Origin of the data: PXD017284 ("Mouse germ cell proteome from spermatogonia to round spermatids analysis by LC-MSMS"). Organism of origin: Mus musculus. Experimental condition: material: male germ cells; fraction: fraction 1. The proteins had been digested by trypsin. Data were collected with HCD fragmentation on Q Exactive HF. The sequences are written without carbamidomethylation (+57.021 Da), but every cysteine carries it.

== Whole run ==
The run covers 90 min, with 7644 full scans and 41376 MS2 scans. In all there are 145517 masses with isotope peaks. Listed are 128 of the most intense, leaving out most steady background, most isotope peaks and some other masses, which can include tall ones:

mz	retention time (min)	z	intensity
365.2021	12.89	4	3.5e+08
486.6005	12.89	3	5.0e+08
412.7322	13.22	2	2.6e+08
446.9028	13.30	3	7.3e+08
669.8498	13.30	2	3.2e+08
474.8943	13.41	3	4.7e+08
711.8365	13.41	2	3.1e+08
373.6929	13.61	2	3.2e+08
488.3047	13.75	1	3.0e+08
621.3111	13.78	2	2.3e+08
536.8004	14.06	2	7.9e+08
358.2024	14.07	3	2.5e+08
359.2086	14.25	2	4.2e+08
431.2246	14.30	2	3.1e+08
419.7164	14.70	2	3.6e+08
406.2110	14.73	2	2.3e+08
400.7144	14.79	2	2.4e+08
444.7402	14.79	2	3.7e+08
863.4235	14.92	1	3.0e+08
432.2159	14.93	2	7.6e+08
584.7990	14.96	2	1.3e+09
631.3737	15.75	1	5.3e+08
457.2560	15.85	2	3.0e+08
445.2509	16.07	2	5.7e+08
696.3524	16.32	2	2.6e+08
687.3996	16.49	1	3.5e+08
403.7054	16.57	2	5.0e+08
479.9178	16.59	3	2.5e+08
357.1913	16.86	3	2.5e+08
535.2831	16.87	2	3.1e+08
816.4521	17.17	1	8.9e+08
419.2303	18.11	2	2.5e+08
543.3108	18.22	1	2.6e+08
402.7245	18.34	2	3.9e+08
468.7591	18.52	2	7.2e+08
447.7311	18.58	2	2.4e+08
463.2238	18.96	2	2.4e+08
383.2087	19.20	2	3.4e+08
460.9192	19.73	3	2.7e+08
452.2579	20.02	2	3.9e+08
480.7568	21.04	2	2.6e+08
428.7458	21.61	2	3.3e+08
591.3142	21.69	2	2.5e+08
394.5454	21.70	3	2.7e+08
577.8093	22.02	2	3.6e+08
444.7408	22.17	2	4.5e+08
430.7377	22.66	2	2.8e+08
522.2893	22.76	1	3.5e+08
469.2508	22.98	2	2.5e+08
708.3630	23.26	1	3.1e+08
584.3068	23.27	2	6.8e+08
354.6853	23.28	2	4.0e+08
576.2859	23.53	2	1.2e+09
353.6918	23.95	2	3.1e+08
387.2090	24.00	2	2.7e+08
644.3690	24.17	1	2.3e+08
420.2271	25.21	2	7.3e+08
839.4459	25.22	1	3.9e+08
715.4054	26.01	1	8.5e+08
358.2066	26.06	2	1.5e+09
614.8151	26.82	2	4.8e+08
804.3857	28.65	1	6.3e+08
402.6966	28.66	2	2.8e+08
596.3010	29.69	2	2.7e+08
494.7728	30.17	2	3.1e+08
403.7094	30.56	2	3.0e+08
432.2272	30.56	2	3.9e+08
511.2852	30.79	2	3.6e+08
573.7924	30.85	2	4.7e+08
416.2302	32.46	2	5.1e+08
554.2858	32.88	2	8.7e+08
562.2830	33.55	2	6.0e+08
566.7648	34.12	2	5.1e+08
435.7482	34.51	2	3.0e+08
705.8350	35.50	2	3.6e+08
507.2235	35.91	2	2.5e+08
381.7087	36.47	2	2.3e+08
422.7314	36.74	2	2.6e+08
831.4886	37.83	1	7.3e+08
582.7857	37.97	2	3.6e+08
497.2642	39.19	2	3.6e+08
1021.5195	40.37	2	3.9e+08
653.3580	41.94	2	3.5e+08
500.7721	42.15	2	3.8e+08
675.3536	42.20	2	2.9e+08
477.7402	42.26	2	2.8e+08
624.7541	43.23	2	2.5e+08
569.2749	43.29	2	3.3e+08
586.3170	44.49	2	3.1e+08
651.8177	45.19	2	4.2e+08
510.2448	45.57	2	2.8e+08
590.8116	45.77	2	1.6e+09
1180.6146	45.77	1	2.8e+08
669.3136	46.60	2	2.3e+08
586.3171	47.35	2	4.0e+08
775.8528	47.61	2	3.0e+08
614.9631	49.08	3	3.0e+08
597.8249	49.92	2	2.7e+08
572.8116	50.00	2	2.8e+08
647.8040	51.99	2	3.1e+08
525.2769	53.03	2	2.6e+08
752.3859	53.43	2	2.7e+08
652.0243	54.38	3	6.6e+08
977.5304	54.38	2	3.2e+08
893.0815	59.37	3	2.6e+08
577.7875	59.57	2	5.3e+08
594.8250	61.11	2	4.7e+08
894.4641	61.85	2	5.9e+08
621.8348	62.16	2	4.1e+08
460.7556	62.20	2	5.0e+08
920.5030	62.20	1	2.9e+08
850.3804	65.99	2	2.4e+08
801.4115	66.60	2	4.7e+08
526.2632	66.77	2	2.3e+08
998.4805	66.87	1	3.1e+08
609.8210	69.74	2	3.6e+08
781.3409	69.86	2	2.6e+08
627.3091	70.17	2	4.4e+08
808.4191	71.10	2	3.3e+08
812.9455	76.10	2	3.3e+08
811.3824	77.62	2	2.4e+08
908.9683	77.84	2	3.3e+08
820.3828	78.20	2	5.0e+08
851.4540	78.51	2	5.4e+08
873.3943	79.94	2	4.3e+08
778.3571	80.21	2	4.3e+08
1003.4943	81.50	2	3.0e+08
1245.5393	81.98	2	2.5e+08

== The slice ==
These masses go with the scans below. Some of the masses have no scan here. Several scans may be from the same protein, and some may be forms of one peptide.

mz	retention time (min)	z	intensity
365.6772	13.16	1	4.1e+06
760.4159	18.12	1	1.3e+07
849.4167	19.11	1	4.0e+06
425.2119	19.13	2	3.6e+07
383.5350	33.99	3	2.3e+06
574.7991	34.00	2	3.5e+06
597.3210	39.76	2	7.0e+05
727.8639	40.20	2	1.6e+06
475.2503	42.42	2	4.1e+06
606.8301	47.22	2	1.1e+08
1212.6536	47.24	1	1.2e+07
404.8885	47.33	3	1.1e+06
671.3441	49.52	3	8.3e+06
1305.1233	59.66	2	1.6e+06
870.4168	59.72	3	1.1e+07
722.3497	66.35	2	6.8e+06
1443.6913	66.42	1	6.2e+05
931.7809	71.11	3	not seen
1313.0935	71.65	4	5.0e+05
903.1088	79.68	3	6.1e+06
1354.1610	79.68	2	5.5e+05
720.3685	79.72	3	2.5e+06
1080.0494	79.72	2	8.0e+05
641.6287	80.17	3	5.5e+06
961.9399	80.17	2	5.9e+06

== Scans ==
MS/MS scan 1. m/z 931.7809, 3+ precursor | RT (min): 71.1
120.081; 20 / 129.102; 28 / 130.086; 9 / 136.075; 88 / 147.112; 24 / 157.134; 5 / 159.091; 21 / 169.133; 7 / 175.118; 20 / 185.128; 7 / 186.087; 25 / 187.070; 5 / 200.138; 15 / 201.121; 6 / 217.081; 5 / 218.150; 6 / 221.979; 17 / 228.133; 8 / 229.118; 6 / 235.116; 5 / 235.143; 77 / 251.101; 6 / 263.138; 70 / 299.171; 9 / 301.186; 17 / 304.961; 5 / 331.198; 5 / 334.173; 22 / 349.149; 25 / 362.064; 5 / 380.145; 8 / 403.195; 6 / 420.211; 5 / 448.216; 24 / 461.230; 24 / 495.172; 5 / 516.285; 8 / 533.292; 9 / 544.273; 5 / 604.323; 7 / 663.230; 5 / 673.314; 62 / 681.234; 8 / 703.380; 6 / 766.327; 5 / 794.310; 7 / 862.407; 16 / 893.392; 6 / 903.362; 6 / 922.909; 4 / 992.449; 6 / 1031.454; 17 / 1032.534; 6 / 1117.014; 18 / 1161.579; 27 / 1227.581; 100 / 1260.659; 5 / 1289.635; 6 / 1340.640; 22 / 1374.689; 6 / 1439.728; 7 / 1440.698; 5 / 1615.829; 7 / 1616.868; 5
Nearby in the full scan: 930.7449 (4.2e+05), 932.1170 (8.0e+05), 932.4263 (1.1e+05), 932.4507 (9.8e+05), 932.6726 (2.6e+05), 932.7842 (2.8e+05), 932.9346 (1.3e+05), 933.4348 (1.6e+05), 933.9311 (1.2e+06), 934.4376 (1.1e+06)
Candidate peptides:
1. VYANIGEDTYDIVIPVKDDPDGGEAK (confidence 0.99)
From: Transcriptional regulator Kaiso (Zbtb33, Q8BN78)
Peak labels:
y1-H2O	129.10
y1-NH3	130.09
immonium Y	136.08
y1	147.11
internal AN	186.09
internal GE	187.07
y2-H2O	200.14
y2-NH3	201.12
internal DT	217.08
y2	218.15
internal NI	228.13
internal DI	229.12
a2	235.14
b2	263.14
internal ANI	299.17
b3	334.17
internal YAN	349.15
internal DTY	380.15
b4	448.22
y5	461.23
internal DTYD	495.17
b5-NH3	544.27
y7	673.31
y9	903.36
y10	1031.45
y21^2+	1117.01
y12	1227.58
y13	1340.64
y14	1439.73

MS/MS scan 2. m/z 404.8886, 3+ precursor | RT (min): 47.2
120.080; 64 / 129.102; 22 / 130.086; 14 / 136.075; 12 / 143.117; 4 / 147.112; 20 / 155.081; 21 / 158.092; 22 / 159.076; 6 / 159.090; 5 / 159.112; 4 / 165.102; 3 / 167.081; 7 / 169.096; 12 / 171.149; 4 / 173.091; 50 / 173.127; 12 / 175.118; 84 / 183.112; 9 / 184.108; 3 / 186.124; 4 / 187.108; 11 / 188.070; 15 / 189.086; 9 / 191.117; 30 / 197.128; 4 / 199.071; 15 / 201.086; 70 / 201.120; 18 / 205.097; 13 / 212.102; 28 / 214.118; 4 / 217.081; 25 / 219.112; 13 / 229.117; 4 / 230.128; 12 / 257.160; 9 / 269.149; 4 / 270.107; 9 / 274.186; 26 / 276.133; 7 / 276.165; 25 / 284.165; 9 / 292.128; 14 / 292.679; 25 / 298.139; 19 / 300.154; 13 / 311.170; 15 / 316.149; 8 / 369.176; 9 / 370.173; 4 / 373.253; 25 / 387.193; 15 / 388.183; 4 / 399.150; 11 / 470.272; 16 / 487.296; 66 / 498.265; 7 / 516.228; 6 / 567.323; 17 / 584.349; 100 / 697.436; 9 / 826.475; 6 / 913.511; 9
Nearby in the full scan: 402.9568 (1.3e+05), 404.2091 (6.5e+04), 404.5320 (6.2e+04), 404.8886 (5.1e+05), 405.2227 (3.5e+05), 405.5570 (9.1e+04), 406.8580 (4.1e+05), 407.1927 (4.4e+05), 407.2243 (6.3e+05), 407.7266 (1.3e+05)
Candidate peptides:
1. AEVSELPNVVR (confidence 0.99)
From: Glycine--tRNA ligase (Gars1, Q9CZD3)
Peak labels:
y1-NH3	158.09
internal VS-CO	159.11
internal VS-H2O	169.10
a2	173.09
y1	175.12
internal PN-CO	184.11
internal NV-CO	186.12
internal VS	187.11
internal SE-CO	189.09
internal SE-H2O	199.07
b2	201.09
internal PN	212.10
internal NV	214.12
internal SE	217.08
internal EV	229.12
y2-NH3	257.16
y2	274.19
y5-NH3^2+	284.17
y5^2+	292.68
internal EVS-H2O	298.14
b3	300.15
internal PNV	311.17
internal EVS	316.15
b4-H2O	369.18
y3	373.25
y4-NH3	470.27
y4	487.30
b5	516.23
y5-NH3	567.32
y5	584.35
y6	697.44
y7	826.48
y8	913.51

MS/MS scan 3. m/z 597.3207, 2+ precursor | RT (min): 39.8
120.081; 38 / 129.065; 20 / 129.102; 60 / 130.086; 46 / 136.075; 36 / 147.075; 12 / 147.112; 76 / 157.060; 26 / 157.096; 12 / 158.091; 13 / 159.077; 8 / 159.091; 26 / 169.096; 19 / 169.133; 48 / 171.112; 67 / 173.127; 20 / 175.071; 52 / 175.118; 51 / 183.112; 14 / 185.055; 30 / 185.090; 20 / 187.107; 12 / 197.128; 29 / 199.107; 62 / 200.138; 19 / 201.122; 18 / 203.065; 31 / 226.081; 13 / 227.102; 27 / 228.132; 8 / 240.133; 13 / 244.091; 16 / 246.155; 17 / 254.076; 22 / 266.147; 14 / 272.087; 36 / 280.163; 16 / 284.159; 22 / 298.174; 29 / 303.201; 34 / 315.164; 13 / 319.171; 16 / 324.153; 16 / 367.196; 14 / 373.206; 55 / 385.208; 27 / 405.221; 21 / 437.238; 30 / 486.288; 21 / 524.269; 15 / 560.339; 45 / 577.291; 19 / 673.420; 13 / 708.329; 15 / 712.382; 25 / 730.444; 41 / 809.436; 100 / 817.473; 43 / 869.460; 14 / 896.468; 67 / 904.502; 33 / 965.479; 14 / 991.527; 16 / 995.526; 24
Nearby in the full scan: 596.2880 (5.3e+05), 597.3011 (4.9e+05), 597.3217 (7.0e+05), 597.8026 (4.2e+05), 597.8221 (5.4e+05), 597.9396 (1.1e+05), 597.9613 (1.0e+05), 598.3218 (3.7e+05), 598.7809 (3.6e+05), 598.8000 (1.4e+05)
Candidate peptides:
1. TPVSPPELPEK (confidence 0.99)
From: EEF1A lysine methyltransferase 4 (Eef1akmt4, P0DPE0) (or a close relative)
Peak labels:
y1-H2O	129.10
y1-NH3	130.09
y1	147.11
a2	171.11
b2	199.11
internal PVS-H2O	266.15
b3-H2O	280.16
internal PVS	284.16
b3	298.17
internal PPE	324.15
b4-H2O	367.20
y3	373.21
b4	385.21
y7^2+	405.22
internal PPEL	437.24
y4	486.29
y6	712.38
y7	809.44
y8	896.47
y9	995.53
Likely interfering peptide: DSSSSGLGSIGVK [z=2] - b2 203.07, y3 303.20, y6 560.34, y7 673.42, y8 730.44, y9 817.47, y10 904.50

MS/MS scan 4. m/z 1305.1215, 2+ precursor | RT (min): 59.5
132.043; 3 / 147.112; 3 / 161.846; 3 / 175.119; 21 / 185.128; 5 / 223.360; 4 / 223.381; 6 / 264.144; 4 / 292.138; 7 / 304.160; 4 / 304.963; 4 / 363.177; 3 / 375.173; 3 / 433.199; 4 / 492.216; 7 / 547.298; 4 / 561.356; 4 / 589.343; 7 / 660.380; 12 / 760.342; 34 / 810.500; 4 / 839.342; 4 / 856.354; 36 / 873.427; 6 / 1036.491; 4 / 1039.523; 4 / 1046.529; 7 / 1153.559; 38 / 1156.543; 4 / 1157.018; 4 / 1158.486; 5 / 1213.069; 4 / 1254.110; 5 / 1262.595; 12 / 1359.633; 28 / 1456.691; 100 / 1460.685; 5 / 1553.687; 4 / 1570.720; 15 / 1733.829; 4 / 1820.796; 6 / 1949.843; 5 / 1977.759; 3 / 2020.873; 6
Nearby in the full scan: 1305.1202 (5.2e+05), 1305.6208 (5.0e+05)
Candidate peptides:
1. LALPGHAESYNPPPEYLPTEEER (confidence 0.99)
From: Ribosome biogenesis protein BOP1 (Bop1, P97452)
Peak labels:
y1	175.12
b2	185.13
internal PGH	292.14
y2	304.16
internal PGHA	363.18
y3	433.20
internal PGHAE	492.22
b6	589.34
b7	660.38
y6	760.34
y7	873.43
y8	1036.49
b10	1039.52
b11	1153.56
y20^2+	1156.54
y21^2+	1213.07
y10	1262.60
y11	1359.63
y12	1456.69
y13-NH3	1553.69
y13	1570.72
y16	1949.84
y17	2020.87

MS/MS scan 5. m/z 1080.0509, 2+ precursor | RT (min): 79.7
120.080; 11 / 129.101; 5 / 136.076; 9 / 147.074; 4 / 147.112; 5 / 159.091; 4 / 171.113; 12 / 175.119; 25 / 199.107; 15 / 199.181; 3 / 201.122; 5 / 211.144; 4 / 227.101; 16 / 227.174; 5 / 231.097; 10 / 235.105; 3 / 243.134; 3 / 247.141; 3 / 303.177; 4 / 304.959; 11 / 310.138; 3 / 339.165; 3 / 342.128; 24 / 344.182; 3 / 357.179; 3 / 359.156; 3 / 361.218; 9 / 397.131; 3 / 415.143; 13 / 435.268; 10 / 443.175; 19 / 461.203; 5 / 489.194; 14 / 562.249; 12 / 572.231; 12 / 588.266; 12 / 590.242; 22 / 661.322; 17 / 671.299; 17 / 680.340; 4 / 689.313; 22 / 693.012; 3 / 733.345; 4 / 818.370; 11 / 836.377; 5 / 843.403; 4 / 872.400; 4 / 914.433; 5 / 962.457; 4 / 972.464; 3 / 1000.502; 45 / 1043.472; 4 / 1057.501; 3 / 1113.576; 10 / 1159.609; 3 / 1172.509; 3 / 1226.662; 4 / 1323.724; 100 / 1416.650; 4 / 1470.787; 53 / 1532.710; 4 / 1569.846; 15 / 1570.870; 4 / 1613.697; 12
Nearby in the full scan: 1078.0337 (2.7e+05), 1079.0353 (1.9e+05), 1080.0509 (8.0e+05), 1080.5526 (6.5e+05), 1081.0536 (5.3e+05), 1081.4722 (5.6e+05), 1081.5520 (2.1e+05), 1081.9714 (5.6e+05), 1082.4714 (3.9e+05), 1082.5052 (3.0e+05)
Candidate peptides:
1. TPEDFVFPLLPNEELRDK (confidence 0.99)
From: E3 ubiquitin-protein ligase ARIH2 (Arih2, Q9Z1K6)
Peak labels:
immonium F	120.08
y1-H2O	129.10
y1	147.11
a2	171.11
b2	199.11
internal LL-CO	199.18
internal PL	211.14
internal PE	227.10
internal LL	227.17
internal EL	243.13
internal FV	247.14
b3-H2O	310.14
internal PED	342.13
b4	443.18
internal PEDF	489.19
a5	562.25
b5-H2O	572.23
internal PEDFV	588.27
b5	590.24
b6-H2O	671.30
b6	689.31
b7-H2O	818.37
b7	836.38
y8	1000.50
y9	1113.58
b10	1159.61
y10	1226.66
y11	1323.72
y12	1470.79
y13	1569.85

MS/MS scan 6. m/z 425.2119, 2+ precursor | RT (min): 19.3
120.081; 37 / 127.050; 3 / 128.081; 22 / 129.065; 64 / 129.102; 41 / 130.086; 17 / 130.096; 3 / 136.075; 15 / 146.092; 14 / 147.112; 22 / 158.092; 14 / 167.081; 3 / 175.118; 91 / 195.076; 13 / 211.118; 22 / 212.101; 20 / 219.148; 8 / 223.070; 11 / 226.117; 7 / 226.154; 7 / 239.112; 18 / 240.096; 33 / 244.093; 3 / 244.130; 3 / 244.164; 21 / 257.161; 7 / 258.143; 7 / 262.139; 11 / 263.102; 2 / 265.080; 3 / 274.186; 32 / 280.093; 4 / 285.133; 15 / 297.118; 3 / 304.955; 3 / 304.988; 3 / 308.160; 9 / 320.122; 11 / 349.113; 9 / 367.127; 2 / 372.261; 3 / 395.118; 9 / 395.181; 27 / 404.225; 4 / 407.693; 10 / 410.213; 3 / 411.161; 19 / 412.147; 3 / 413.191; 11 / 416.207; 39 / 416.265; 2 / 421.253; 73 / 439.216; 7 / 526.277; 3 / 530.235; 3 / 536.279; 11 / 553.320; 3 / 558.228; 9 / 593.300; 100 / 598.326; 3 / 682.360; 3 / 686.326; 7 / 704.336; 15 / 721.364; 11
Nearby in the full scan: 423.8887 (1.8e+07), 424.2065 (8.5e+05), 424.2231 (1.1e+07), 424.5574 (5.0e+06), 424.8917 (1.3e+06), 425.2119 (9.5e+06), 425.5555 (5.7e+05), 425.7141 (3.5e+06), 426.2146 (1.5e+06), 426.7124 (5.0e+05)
Candidate peptides:
1. QQGDFVR (confidence 0.99)
From: Glycine--tRNA ligase (Gars1, Q9CZD3)
Peak labels:
immonium F	120.08
y1-NH3	158.09
y1	175.12
b2-H2O	239.11
b2-NH3	240.10
y2-NH3	257.16
internal DF	263.10
y2	274.19
b3-NH3	297.12
internal GDF	320.12
y3-NH3	404.23
b4-H2O	411.16
b4-NH3	412.15
precursor-H2O^2+	416.21
y3	421.25
y4	536.28
b5-H2O	558.23
y5	593.30
y6-NH3	704.34
y6	721.36

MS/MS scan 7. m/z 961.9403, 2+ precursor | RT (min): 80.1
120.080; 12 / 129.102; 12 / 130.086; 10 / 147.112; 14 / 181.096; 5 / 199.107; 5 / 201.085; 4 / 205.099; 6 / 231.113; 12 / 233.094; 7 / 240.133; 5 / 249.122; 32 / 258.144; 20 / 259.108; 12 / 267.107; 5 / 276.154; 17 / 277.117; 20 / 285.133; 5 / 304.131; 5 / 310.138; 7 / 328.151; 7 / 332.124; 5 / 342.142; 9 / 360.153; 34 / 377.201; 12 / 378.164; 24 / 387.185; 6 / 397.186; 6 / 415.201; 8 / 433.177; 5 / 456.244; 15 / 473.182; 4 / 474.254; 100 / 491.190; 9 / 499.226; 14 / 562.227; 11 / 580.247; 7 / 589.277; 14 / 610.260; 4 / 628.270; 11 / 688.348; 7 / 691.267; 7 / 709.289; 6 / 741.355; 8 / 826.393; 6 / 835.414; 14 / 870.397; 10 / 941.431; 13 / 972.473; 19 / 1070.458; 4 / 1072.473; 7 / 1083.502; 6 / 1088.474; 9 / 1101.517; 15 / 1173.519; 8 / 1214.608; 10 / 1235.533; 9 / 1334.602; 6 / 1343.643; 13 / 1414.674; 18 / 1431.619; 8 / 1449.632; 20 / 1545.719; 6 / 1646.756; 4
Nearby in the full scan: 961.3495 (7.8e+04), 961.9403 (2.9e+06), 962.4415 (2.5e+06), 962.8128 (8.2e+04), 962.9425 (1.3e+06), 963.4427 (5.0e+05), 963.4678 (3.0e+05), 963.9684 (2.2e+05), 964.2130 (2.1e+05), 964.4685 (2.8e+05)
Candidate peptides:
1. EFTMAEIEHFVDPTEK (confidence 0.99)
From: Glycine--tRNA ligase (Gars1, Q9CZD3)
Peak labels:
immonium F	120.08
y1-H2O	129.10
y1-NH3	130.09
y1	147.11
internal PT-H2O	181.10
internal PT	199.11
internal AE	201.09
internal TM-CO	205.10
internal TM	233.09
a2	249.12
y2-H2O	258.14
b2-H2O	259.11
internal EH	267.11
y2	276.15
b2	277.12
internal HF	285.13
internal TMA	304.13
internal PTE-H2O	310.14
internal PTE	328.15
internal MAE	332.12
b3-H2O	360.15
y3	377.20
b3	378.16
y4-H2O	456.24
y4	474.25
b4-H2O	491.19
internal HFVD	499.23
b5-H2O	562.23
b5	580.25
y5	589.28
y6	688.35
b6-H2O	691.27
b6	709.29
y7	835.41
y8	972.47
b9-H2O	1070.46
y9-H2O	1083.50
b9	1088.47
y9	1101.52
y10	1214.61
b10	1235.53
b11	1334.60
y11	1343.64
y12	1414.67
b12-H2O	1431.62
b12	1449.63
y13	1545.72
y14	1646.76

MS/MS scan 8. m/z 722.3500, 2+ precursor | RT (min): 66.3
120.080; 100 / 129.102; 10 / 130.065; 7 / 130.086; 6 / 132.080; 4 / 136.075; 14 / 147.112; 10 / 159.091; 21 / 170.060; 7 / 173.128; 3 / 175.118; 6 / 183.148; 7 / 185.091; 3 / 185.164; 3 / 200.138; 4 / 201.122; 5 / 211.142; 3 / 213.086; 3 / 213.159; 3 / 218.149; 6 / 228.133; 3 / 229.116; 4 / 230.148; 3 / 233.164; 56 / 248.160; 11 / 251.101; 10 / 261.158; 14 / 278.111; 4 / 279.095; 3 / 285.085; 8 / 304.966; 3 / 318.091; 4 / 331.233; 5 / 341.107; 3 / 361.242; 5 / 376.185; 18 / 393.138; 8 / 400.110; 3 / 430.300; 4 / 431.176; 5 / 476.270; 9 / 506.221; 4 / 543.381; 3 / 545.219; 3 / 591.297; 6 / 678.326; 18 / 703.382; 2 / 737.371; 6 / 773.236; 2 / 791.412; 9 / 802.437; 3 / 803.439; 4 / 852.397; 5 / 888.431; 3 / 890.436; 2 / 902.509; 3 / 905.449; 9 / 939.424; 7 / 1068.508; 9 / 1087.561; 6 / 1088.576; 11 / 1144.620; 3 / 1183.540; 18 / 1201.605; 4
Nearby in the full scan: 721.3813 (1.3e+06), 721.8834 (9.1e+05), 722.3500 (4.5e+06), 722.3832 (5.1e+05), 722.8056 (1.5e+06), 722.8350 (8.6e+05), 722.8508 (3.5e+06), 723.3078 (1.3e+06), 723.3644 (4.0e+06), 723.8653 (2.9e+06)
Candidate peptides:
1. FLDYNLSDDITK (confidence 0.99)
From: Mini-chromosome maintenance complex-binding protein (Mcmbp, Q8R3C0)
Peak labels:
immonium F	120.08
y1-H2O	129.10
y1-NH3	130.09
immonium Y	136.08
y1	147.11
internal LS-CO	173.13
internal NL-CO	200.14
internal LS	201.12
internal NL	228.13
internal LD	229.12
y2-H2O	230.15
a2	233.16
y2	248.16
internal DY-CO	251.10
b2	261.16
internal YN	278.11
internal DY	279.10
internal SDD	318.09
y3	361.24
b3	376.19
internal DYN	393.14
internal LSDD	431.18
y4	476.27
internal LDYN	506.22
y5	591.30
y6	678.33
y7	791.41
y8-NH3	888.43
y8	905.45
y9	1068.51
y10	1183.54

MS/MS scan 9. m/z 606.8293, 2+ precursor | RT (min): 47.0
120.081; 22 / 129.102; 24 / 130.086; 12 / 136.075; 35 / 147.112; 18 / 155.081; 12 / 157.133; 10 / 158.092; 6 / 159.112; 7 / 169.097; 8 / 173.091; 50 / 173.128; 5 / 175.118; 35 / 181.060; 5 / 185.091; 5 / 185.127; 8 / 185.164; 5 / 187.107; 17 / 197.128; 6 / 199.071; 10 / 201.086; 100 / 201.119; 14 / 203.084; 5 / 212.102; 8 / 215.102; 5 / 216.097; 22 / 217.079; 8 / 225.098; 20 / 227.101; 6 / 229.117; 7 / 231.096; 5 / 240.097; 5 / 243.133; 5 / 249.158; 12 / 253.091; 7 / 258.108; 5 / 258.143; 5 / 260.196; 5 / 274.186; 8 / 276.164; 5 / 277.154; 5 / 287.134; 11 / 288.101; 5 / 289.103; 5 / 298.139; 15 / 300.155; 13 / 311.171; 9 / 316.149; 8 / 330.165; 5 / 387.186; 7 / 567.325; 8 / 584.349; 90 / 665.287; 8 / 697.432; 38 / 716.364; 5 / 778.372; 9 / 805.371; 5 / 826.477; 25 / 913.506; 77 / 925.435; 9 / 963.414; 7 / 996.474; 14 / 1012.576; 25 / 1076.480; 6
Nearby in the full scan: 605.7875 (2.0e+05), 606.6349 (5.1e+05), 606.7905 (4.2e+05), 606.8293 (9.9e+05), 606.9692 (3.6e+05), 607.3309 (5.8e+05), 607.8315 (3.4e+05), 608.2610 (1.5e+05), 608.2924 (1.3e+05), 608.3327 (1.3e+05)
The same neutral mass as scan 2, at another charge and at about the same time. Recurring here: that scan's b2, b3, y1, y2, y5, y6, y7 and y8.
Candidate peptides:
1. AEVSELPNVVR (confidence 0.99)
From: Glycine--tRNA ligase (Gars1, Q9CZD3)
Peak labels:
y1-NH3	158.09
internal VS-CO	159.11
internal VS-H2O	169.10
a2	173.09
y1	175.12
internal VS	187.11
internal SE-H2O	199.07
b2	201.09
internal PN	212.10
internal SE	217.08
internal EV	229.12
internal EL	243.13
y2	274.19
internal EVS-H2O	298.14
b3	300.16
internal PNV	311.17
internal EVS	316.15
internal SEL	330.17
b4	387.19
y5-NH3	567.33
y5	584.35
y6	697.43
y7	826.48
y8	913.51
y9	1012.58

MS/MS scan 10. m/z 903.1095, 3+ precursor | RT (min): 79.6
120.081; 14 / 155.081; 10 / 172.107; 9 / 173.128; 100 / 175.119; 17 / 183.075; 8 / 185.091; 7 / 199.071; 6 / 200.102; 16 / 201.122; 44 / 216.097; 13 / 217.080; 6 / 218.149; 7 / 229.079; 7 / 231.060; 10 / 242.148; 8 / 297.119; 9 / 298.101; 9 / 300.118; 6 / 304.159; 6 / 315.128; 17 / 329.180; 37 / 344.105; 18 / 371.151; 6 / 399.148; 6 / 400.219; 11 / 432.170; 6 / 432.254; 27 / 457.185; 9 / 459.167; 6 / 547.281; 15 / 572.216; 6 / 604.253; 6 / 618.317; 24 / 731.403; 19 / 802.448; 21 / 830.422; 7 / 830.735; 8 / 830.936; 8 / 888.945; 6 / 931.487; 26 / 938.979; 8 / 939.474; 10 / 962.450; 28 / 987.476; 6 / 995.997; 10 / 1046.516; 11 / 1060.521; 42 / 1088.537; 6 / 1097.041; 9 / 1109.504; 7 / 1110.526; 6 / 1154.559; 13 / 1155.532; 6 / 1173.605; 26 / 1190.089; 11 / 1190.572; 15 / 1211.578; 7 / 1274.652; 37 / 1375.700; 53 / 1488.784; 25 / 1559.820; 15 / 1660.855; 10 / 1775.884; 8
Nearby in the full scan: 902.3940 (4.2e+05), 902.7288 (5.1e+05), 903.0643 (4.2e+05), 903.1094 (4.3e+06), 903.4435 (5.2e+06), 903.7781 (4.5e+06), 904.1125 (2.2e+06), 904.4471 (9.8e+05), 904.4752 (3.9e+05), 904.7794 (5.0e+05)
Candidate peptides:
1. SLQADTTNTDTALTTLEEALADKER (confidence 0.99)
From: ELKS/Rab6-interacting/CAST family member 1 (Erc1, Q99MI1)
Peak labels:
internal QA-CO	172.11
a2	173.13
y1	175.12
internal DT-H2O	199.07
internal QA	200.10
b2	201.12
internal TN	216.10
internal DT	217.08
internal LQ	242.15
y2	304.16
internal QAD	315.13
b3	329.18
b4	400.22
internal DTTN	432.17
y3	432.25
y4	547.28
y5	618.32
y6	731.40
y7	802.45
y15^2+	830.94
y8	931.49
y17^2+	938.98
y17^2+ isotope	939.47
y18-NH3^2+	987.48
y18^2+	996.00
y19^2+	1046.52
y9	1060.52
y20-NH3^2+	1088.54
y20^2+	1097.04
y21^2+	1154.56
y10	1173.61
y22^2+	1190.09
y11	1274.65
y12	1375.70
y13	1488.78
y14	1559.82
y15	1660.86
y16	1775.88

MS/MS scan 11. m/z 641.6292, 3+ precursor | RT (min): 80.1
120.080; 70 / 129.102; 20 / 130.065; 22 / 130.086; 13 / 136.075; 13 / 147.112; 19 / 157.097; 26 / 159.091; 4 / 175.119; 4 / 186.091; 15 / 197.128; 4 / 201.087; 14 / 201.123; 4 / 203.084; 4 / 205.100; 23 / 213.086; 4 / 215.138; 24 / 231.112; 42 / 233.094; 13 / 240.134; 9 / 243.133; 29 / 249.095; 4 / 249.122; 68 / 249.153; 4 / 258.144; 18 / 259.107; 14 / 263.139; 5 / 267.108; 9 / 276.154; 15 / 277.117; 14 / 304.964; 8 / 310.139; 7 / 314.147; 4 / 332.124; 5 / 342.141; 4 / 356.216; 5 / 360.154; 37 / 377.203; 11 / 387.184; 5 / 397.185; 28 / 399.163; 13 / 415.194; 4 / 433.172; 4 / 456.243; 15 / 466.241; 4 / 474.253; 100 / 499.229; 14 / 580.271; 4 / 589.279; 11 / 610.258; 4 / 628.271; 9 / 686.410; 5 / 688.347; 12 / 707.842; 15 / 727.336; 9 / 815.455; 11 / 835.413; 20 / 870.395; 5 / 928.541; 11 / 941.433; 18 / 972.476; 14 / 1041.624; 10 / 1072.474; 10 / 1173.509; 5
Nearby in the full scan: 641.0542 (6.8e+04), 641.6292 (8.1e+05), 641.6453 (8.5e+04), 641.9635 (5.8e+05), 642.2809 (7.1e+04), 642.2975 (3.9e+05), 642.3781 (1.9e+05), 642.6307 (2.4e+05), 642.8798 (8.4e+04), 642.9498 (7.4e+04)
The same neutral mass as scan 7, in a different charge state and at about the same time. The peaks in common include scan 7's y1, y2, y3, y4, y5, y6, y7 and y8.
Candidate peptides:
1. EFTMAEIEHFVDPTEK (confidence 0.99)
From: Glycine--tRNA ligase (Gars1, Q9CZD3)
Peak labels:
immonium F	120.08
y1-H2O	129.10
y1-NH3	130.09
y1	147.11
internal AE	201.09
internal MA	203.08
internal TM-CO	205.10
internal DP	213.09
internal EI-CO	215.14
internal TM	233.09
internal EI	243.13
internal EH-H2O	249.10
a2	249.12
y2-H2O	258.14
b2-H2O	259.11
internal EH	267.11
y2	276.15
b2	277.12
internal MAE	332.12
b3-H2O	360.15
y3	377.20
internal TMAE	433.17
y4-H2O	456.24
y4	474.25
internal HFVD	499.23
y5	589.28
y6	688.35
y12^2+	707.84
y7	835.41
y8	972.48

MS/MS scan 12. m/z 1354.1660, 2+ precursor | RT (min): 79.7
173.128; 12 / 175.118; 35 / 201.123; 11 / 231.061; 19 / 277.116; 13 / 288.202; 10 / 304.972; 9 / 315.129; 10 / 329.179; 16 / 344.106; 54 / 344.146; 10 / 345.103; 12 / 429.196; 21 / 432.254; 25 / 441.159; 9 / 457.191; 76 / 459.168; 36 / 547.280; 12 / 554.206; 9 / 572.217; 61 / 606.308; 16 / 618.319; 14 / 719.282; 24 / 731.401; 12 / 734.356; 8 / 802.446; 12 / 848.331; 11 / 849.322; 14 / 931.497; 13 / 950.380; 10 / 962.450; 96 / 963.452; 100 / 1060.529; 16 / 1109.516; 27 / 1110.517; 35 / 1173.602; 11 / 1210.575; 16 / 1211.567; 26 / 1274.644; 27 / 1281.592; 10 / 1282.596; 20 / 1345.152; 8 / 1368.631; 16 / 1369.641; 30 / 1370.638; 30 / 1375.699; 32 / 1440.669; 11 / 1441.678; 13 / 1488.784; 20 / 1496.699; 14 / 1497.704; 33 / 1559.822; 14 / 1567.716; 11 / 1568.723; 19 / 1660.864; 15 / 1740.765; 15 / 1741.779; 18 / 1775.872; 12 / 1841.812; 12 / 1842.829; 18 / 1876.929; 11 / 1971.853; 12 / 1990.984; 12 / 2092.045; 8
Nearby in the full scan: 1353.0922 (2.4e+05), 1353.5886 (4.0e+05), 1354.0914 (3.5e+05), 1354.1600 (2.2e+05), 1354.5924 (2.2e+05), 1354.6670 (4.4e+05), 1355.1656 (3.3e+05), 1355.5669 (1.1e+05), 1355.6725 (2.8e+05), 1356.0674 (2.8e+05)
Same neutral mass as scan 10, in a different charge state and at about the same time. Shared peaks include that scan's y9, y10, y11, y12, y13, y14, y15 and y16.
Candidate peptides:
1. SLQADTTNTDTALTTLEEALADKER (confidence 0.99)
From: ELKS/Rab6-interacting/CAST family member 1 (Erc1, Q99MI1)
Peak labels:
a2	173.13
y1	175.12
b2	201.12
internal QAD	315.13
b3	329.18
y3	432.25
y4	547.28
y5	618.32
y6	731.40
y7	802.45
y9	1060.53
y10	1173.60
y11	1274.64
precursor-H2O^2+	1345.15
y12	1375.70
y13	1488.78
y14	1559.82
y15	1660.86
y16	1775.87
y17	1876.93
y18	1990.98
y19	2092.05

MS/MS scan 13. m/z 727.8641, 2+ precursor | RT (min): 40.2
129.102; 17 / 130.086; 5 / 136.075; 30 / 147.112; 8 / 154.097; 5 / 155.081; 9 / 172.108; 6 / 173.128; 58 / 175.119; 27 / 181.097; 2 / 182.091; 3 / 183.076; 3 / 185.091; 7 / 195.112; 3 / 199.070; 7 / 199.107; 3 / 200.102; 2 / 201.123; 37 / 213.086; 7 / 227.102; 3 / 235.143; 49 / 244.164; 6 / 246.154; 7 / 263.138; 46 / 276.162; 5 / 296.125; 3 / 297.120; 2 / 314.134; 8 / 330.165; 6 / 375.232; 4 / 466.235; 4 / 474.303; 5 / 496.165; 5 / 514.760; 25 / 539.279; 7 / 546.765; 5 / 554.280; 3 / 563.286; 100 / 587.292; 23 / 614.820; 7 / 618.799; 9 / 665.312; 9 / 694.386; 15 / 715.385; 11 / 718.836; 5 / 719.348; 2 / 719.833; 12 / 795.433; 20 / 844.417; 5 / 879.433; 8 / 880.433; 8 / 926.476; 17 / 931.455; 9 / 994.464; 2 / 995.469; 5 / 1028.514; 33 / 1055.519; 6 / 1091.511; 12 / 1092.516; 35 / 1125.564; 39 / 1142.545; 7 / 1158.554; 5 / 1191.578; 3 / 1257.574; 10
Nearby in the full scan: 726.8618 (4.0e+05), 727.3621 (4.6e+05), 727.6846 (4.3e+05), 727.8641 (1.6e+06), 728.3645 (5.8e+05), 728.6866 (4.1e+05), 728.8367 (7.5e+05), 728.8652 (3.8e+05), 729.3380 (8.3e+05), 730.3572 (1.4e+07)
Candidate peptides:
1. SLEPPSEKPWER (confidence 0.99)
From: Gem-associated protein 8 (Gemin8, Q8BHE1)
Peak labels:
a2	173.13
y1	175.12
internal PS	185.09
internal PP	195.11
internal EP-CO	199.11
b2	201.12
internal EP	227.10
internal PSE-H2O	296.13
internal PSE	314.13
b3	330.17
y7^2+	466.24
y8^2+	514.76
internal PPSEK	539.28
y9-H2O^2+	554.28
y9^2+	563.29
y4	587.29
y10-H2O^2+	618.80
y5	715.39
precursor-NH3^2+	719.35
y7	931.46
y8	1028.51
y9	1125.56

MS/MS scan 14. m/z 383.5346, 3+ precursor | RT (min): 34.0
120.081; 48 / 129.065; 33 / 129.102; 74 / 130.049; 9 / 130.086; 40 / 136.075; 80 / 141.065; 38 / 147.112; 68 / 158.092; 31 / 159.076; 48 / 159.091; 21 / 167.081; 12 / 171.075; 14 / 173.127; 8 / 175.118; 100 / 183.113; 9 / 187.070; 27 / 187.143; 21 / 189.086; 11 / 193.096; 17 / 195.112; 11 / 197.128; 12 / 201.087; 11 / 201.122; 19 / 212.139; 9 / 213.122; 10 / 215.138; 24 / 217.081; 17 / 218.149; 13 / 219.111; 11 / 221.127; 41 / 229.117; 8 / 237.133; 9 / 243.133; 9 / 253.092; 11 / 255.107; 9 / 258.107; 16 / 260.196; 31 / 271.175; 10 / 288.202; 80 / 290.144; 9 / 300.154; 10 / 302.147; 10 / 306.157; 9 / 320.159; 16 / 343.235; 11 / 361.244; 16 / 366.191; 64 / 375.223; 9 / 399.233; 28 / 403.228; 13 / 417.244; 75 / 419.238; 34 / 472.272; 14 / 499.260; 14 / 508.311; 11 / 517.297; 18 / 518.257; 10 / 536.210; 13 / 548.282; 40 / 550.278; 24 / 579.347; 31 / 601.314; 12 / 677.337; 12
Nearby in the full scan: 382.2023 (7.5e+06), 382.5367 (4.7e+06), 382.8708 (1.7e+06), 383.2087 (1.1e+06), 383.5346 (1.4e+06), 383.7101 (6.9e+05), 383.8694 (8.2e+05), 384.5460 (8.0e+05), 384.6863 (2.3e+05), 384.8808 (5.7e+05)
Candidate peptides:
1. KTLEEMELR (confidence 0.99)
From: ELKS/Rab6-interacting/CAST family member 1 (Erc1, Q99MI1) (or a close relative)
Peak labels:
y1-NH3	158.09
y1	175.12
b2-H2O	212.14
b2-NH3	213.12
y2-NH3	271.18
y2	288.20
b3	343.24
y3-H2O	399.23
y3	417.24
b4	472.27
y4	548.28
b5	601.31
y5	677.34

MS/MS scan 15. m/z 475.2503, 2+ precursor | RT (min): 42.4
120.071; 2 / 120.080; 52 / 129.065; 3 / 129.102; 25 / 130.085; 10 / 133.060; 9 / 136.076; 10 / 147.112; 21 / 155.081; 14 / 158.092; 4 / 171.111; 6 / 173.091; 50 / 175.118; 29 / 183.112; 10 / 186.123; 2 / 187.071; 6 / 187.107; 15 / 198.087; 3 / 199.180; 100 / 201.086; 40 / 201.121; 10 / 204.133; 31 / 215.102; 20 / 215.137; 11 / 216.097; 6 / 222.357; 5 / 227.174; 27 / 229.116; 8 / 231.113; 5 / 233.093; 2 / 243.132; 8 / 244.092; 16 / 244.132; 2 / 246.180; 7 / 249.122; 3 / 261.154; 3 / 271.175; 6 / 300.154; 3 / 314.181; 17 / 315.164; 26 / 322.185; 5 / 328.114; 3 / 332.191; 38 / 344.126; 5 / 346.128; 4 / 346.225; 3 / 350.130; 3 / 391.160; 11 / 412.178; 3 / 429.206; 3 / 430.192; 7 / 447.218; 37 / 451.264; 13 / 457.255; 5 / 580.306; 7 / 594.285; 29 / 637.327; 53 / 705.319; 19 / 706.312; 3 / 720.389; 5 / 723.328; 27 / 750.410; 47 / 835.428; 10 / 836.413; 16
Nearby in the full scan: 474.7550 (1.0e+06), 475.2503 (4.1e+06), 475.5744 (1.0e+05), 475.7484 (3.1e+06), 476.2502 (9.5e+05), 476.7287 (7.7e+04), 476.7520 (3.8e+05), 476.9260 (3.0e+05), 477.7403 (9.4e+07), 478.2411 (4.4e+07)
Candidate peptides:
1. LLEFN(+0.98)QGK (confidence 0.99)
From: Glycine--tRNA ligase (Gars1, Q9CZD3)
Peak labels:
immonium F	120.08
y1-H2O	129.10
y1-NH3	130.09
y1	147.11
y2-H2O	186.12
y2-NH3	187.11
a2	199.18
y2	204.13
internal LE-CO	215.14
internal N(+0.98)Q-CO	216.10
b2	227.17
internal LE	243.13
internal N(+0.98)Q	244.09
y3-H2O	314.18
y3-NH3	315.16
y3	332.19
internal FN(+0.98)Q	391.16
y4-H2O	429.21
y4-NH3	430.19
y4	447.22
y5	594.29
y6-H2O	705.32
y6	723.33
y7	836.41

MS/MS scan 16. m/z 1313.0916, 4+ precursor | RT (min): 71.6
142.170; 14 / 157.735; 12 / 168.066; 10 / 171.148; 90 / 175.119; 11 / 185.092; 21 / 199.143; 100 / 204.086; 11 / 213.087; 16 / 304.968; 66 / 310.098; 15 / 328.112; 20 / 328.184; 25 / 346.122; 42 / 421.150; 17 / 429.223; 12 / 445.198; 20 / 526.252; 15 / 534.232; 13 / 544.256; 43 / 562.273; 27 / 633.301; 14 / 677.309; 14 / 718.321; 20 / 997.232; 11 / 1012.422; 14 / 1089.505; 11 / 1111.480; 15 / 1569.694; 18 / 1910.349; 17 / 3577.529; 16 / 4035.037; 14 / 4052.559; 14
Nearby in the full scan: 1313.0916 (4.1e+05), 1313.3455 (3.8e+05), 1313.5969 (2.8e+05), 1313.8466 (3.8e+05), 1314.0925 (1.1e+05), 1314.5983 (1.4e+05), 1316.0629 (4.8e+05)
Candidate peptides: no peptide assigned

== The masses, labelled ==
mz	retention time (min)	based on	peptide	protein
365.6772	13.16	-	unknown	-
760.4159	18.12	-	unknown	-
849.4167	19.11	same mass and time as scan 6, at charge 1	QQGDFVR	Gars1
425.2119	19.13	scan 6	QQGDFVR	Gars1
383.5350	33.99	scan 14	KTLEEMELR	Erc1 (or a close relative)
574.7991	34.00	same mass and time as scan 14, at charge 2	KTLEEMELR	Erc1 (or a close relative)
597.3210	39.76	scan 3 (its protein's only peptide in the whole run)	TPVSPPELPEK	Eef1akmt4 (or a close relative) (rests on one peptide)
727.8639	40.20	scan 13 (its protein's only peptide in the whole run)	SLEPPSEKPWER	Gemin8 (rests on one peptide)
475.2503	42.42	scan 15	LLEFN(+0.98)QGK	Gars1
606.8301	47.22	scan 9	AEVSELPNVVR	Gars1
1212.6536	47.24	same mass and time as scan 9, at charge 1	AEVSELPNVVR	Gars1
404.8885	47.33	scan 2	AEVSELPNVVR	Gars1
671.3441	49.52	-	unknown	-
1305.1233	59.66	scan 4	LALPGHAESYNPPPEYLPTEEER	Bop1
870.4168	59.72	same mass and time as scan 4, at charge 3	LALPGHAESYNPPPEYLPTEEER	Bop1
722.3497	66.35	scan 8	FLDYNLSDDITK	Mcmbp
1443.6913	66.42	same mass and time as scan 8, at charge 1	FLDYNLSDDITK	Mcmbp
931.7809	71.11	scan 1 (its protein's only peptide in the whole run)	VYANIGEDTYDIVIPVKDDPDGGEAK	Zbtb33 (rests on one peptide)
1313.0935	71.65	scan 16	unknown	-
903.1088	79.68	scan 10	SLQADTTNTDTALTTLEEALADKER	Erc1
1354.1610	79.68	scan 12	SLQADTTNTDTALTTLEEALADKER	Erc1
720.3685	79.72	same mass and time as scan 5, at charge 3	TPEDFVFPLLPNEELRDK	Arih2
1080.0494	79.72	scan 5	TPEDFVFPLLPNEELRDK	Arih2
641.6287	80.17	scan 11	EFTMAEIEHFVDPTEK	Gars1
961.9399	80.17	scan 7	EFTMAEIEHFVDPTEK	Gars1

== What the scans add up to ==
- Scans 2, 6, 7, 9, 11 and 15: 4 peptides of Glycine--tRNA ligase (Gars1, Q9CZD3). These scans cover residues 63-69, 301-308, 335-350 and 687-697 of its 729 residues.
- Scans 10, 12 and 14: 2 peptides of ELKS/Rab6-interacting/CAST family member 1 (Erc1, Q99MI1). These scans cover residues 286-294 and 603-627 of its 1120 residues. 1 of the peptides could also come from a close relative.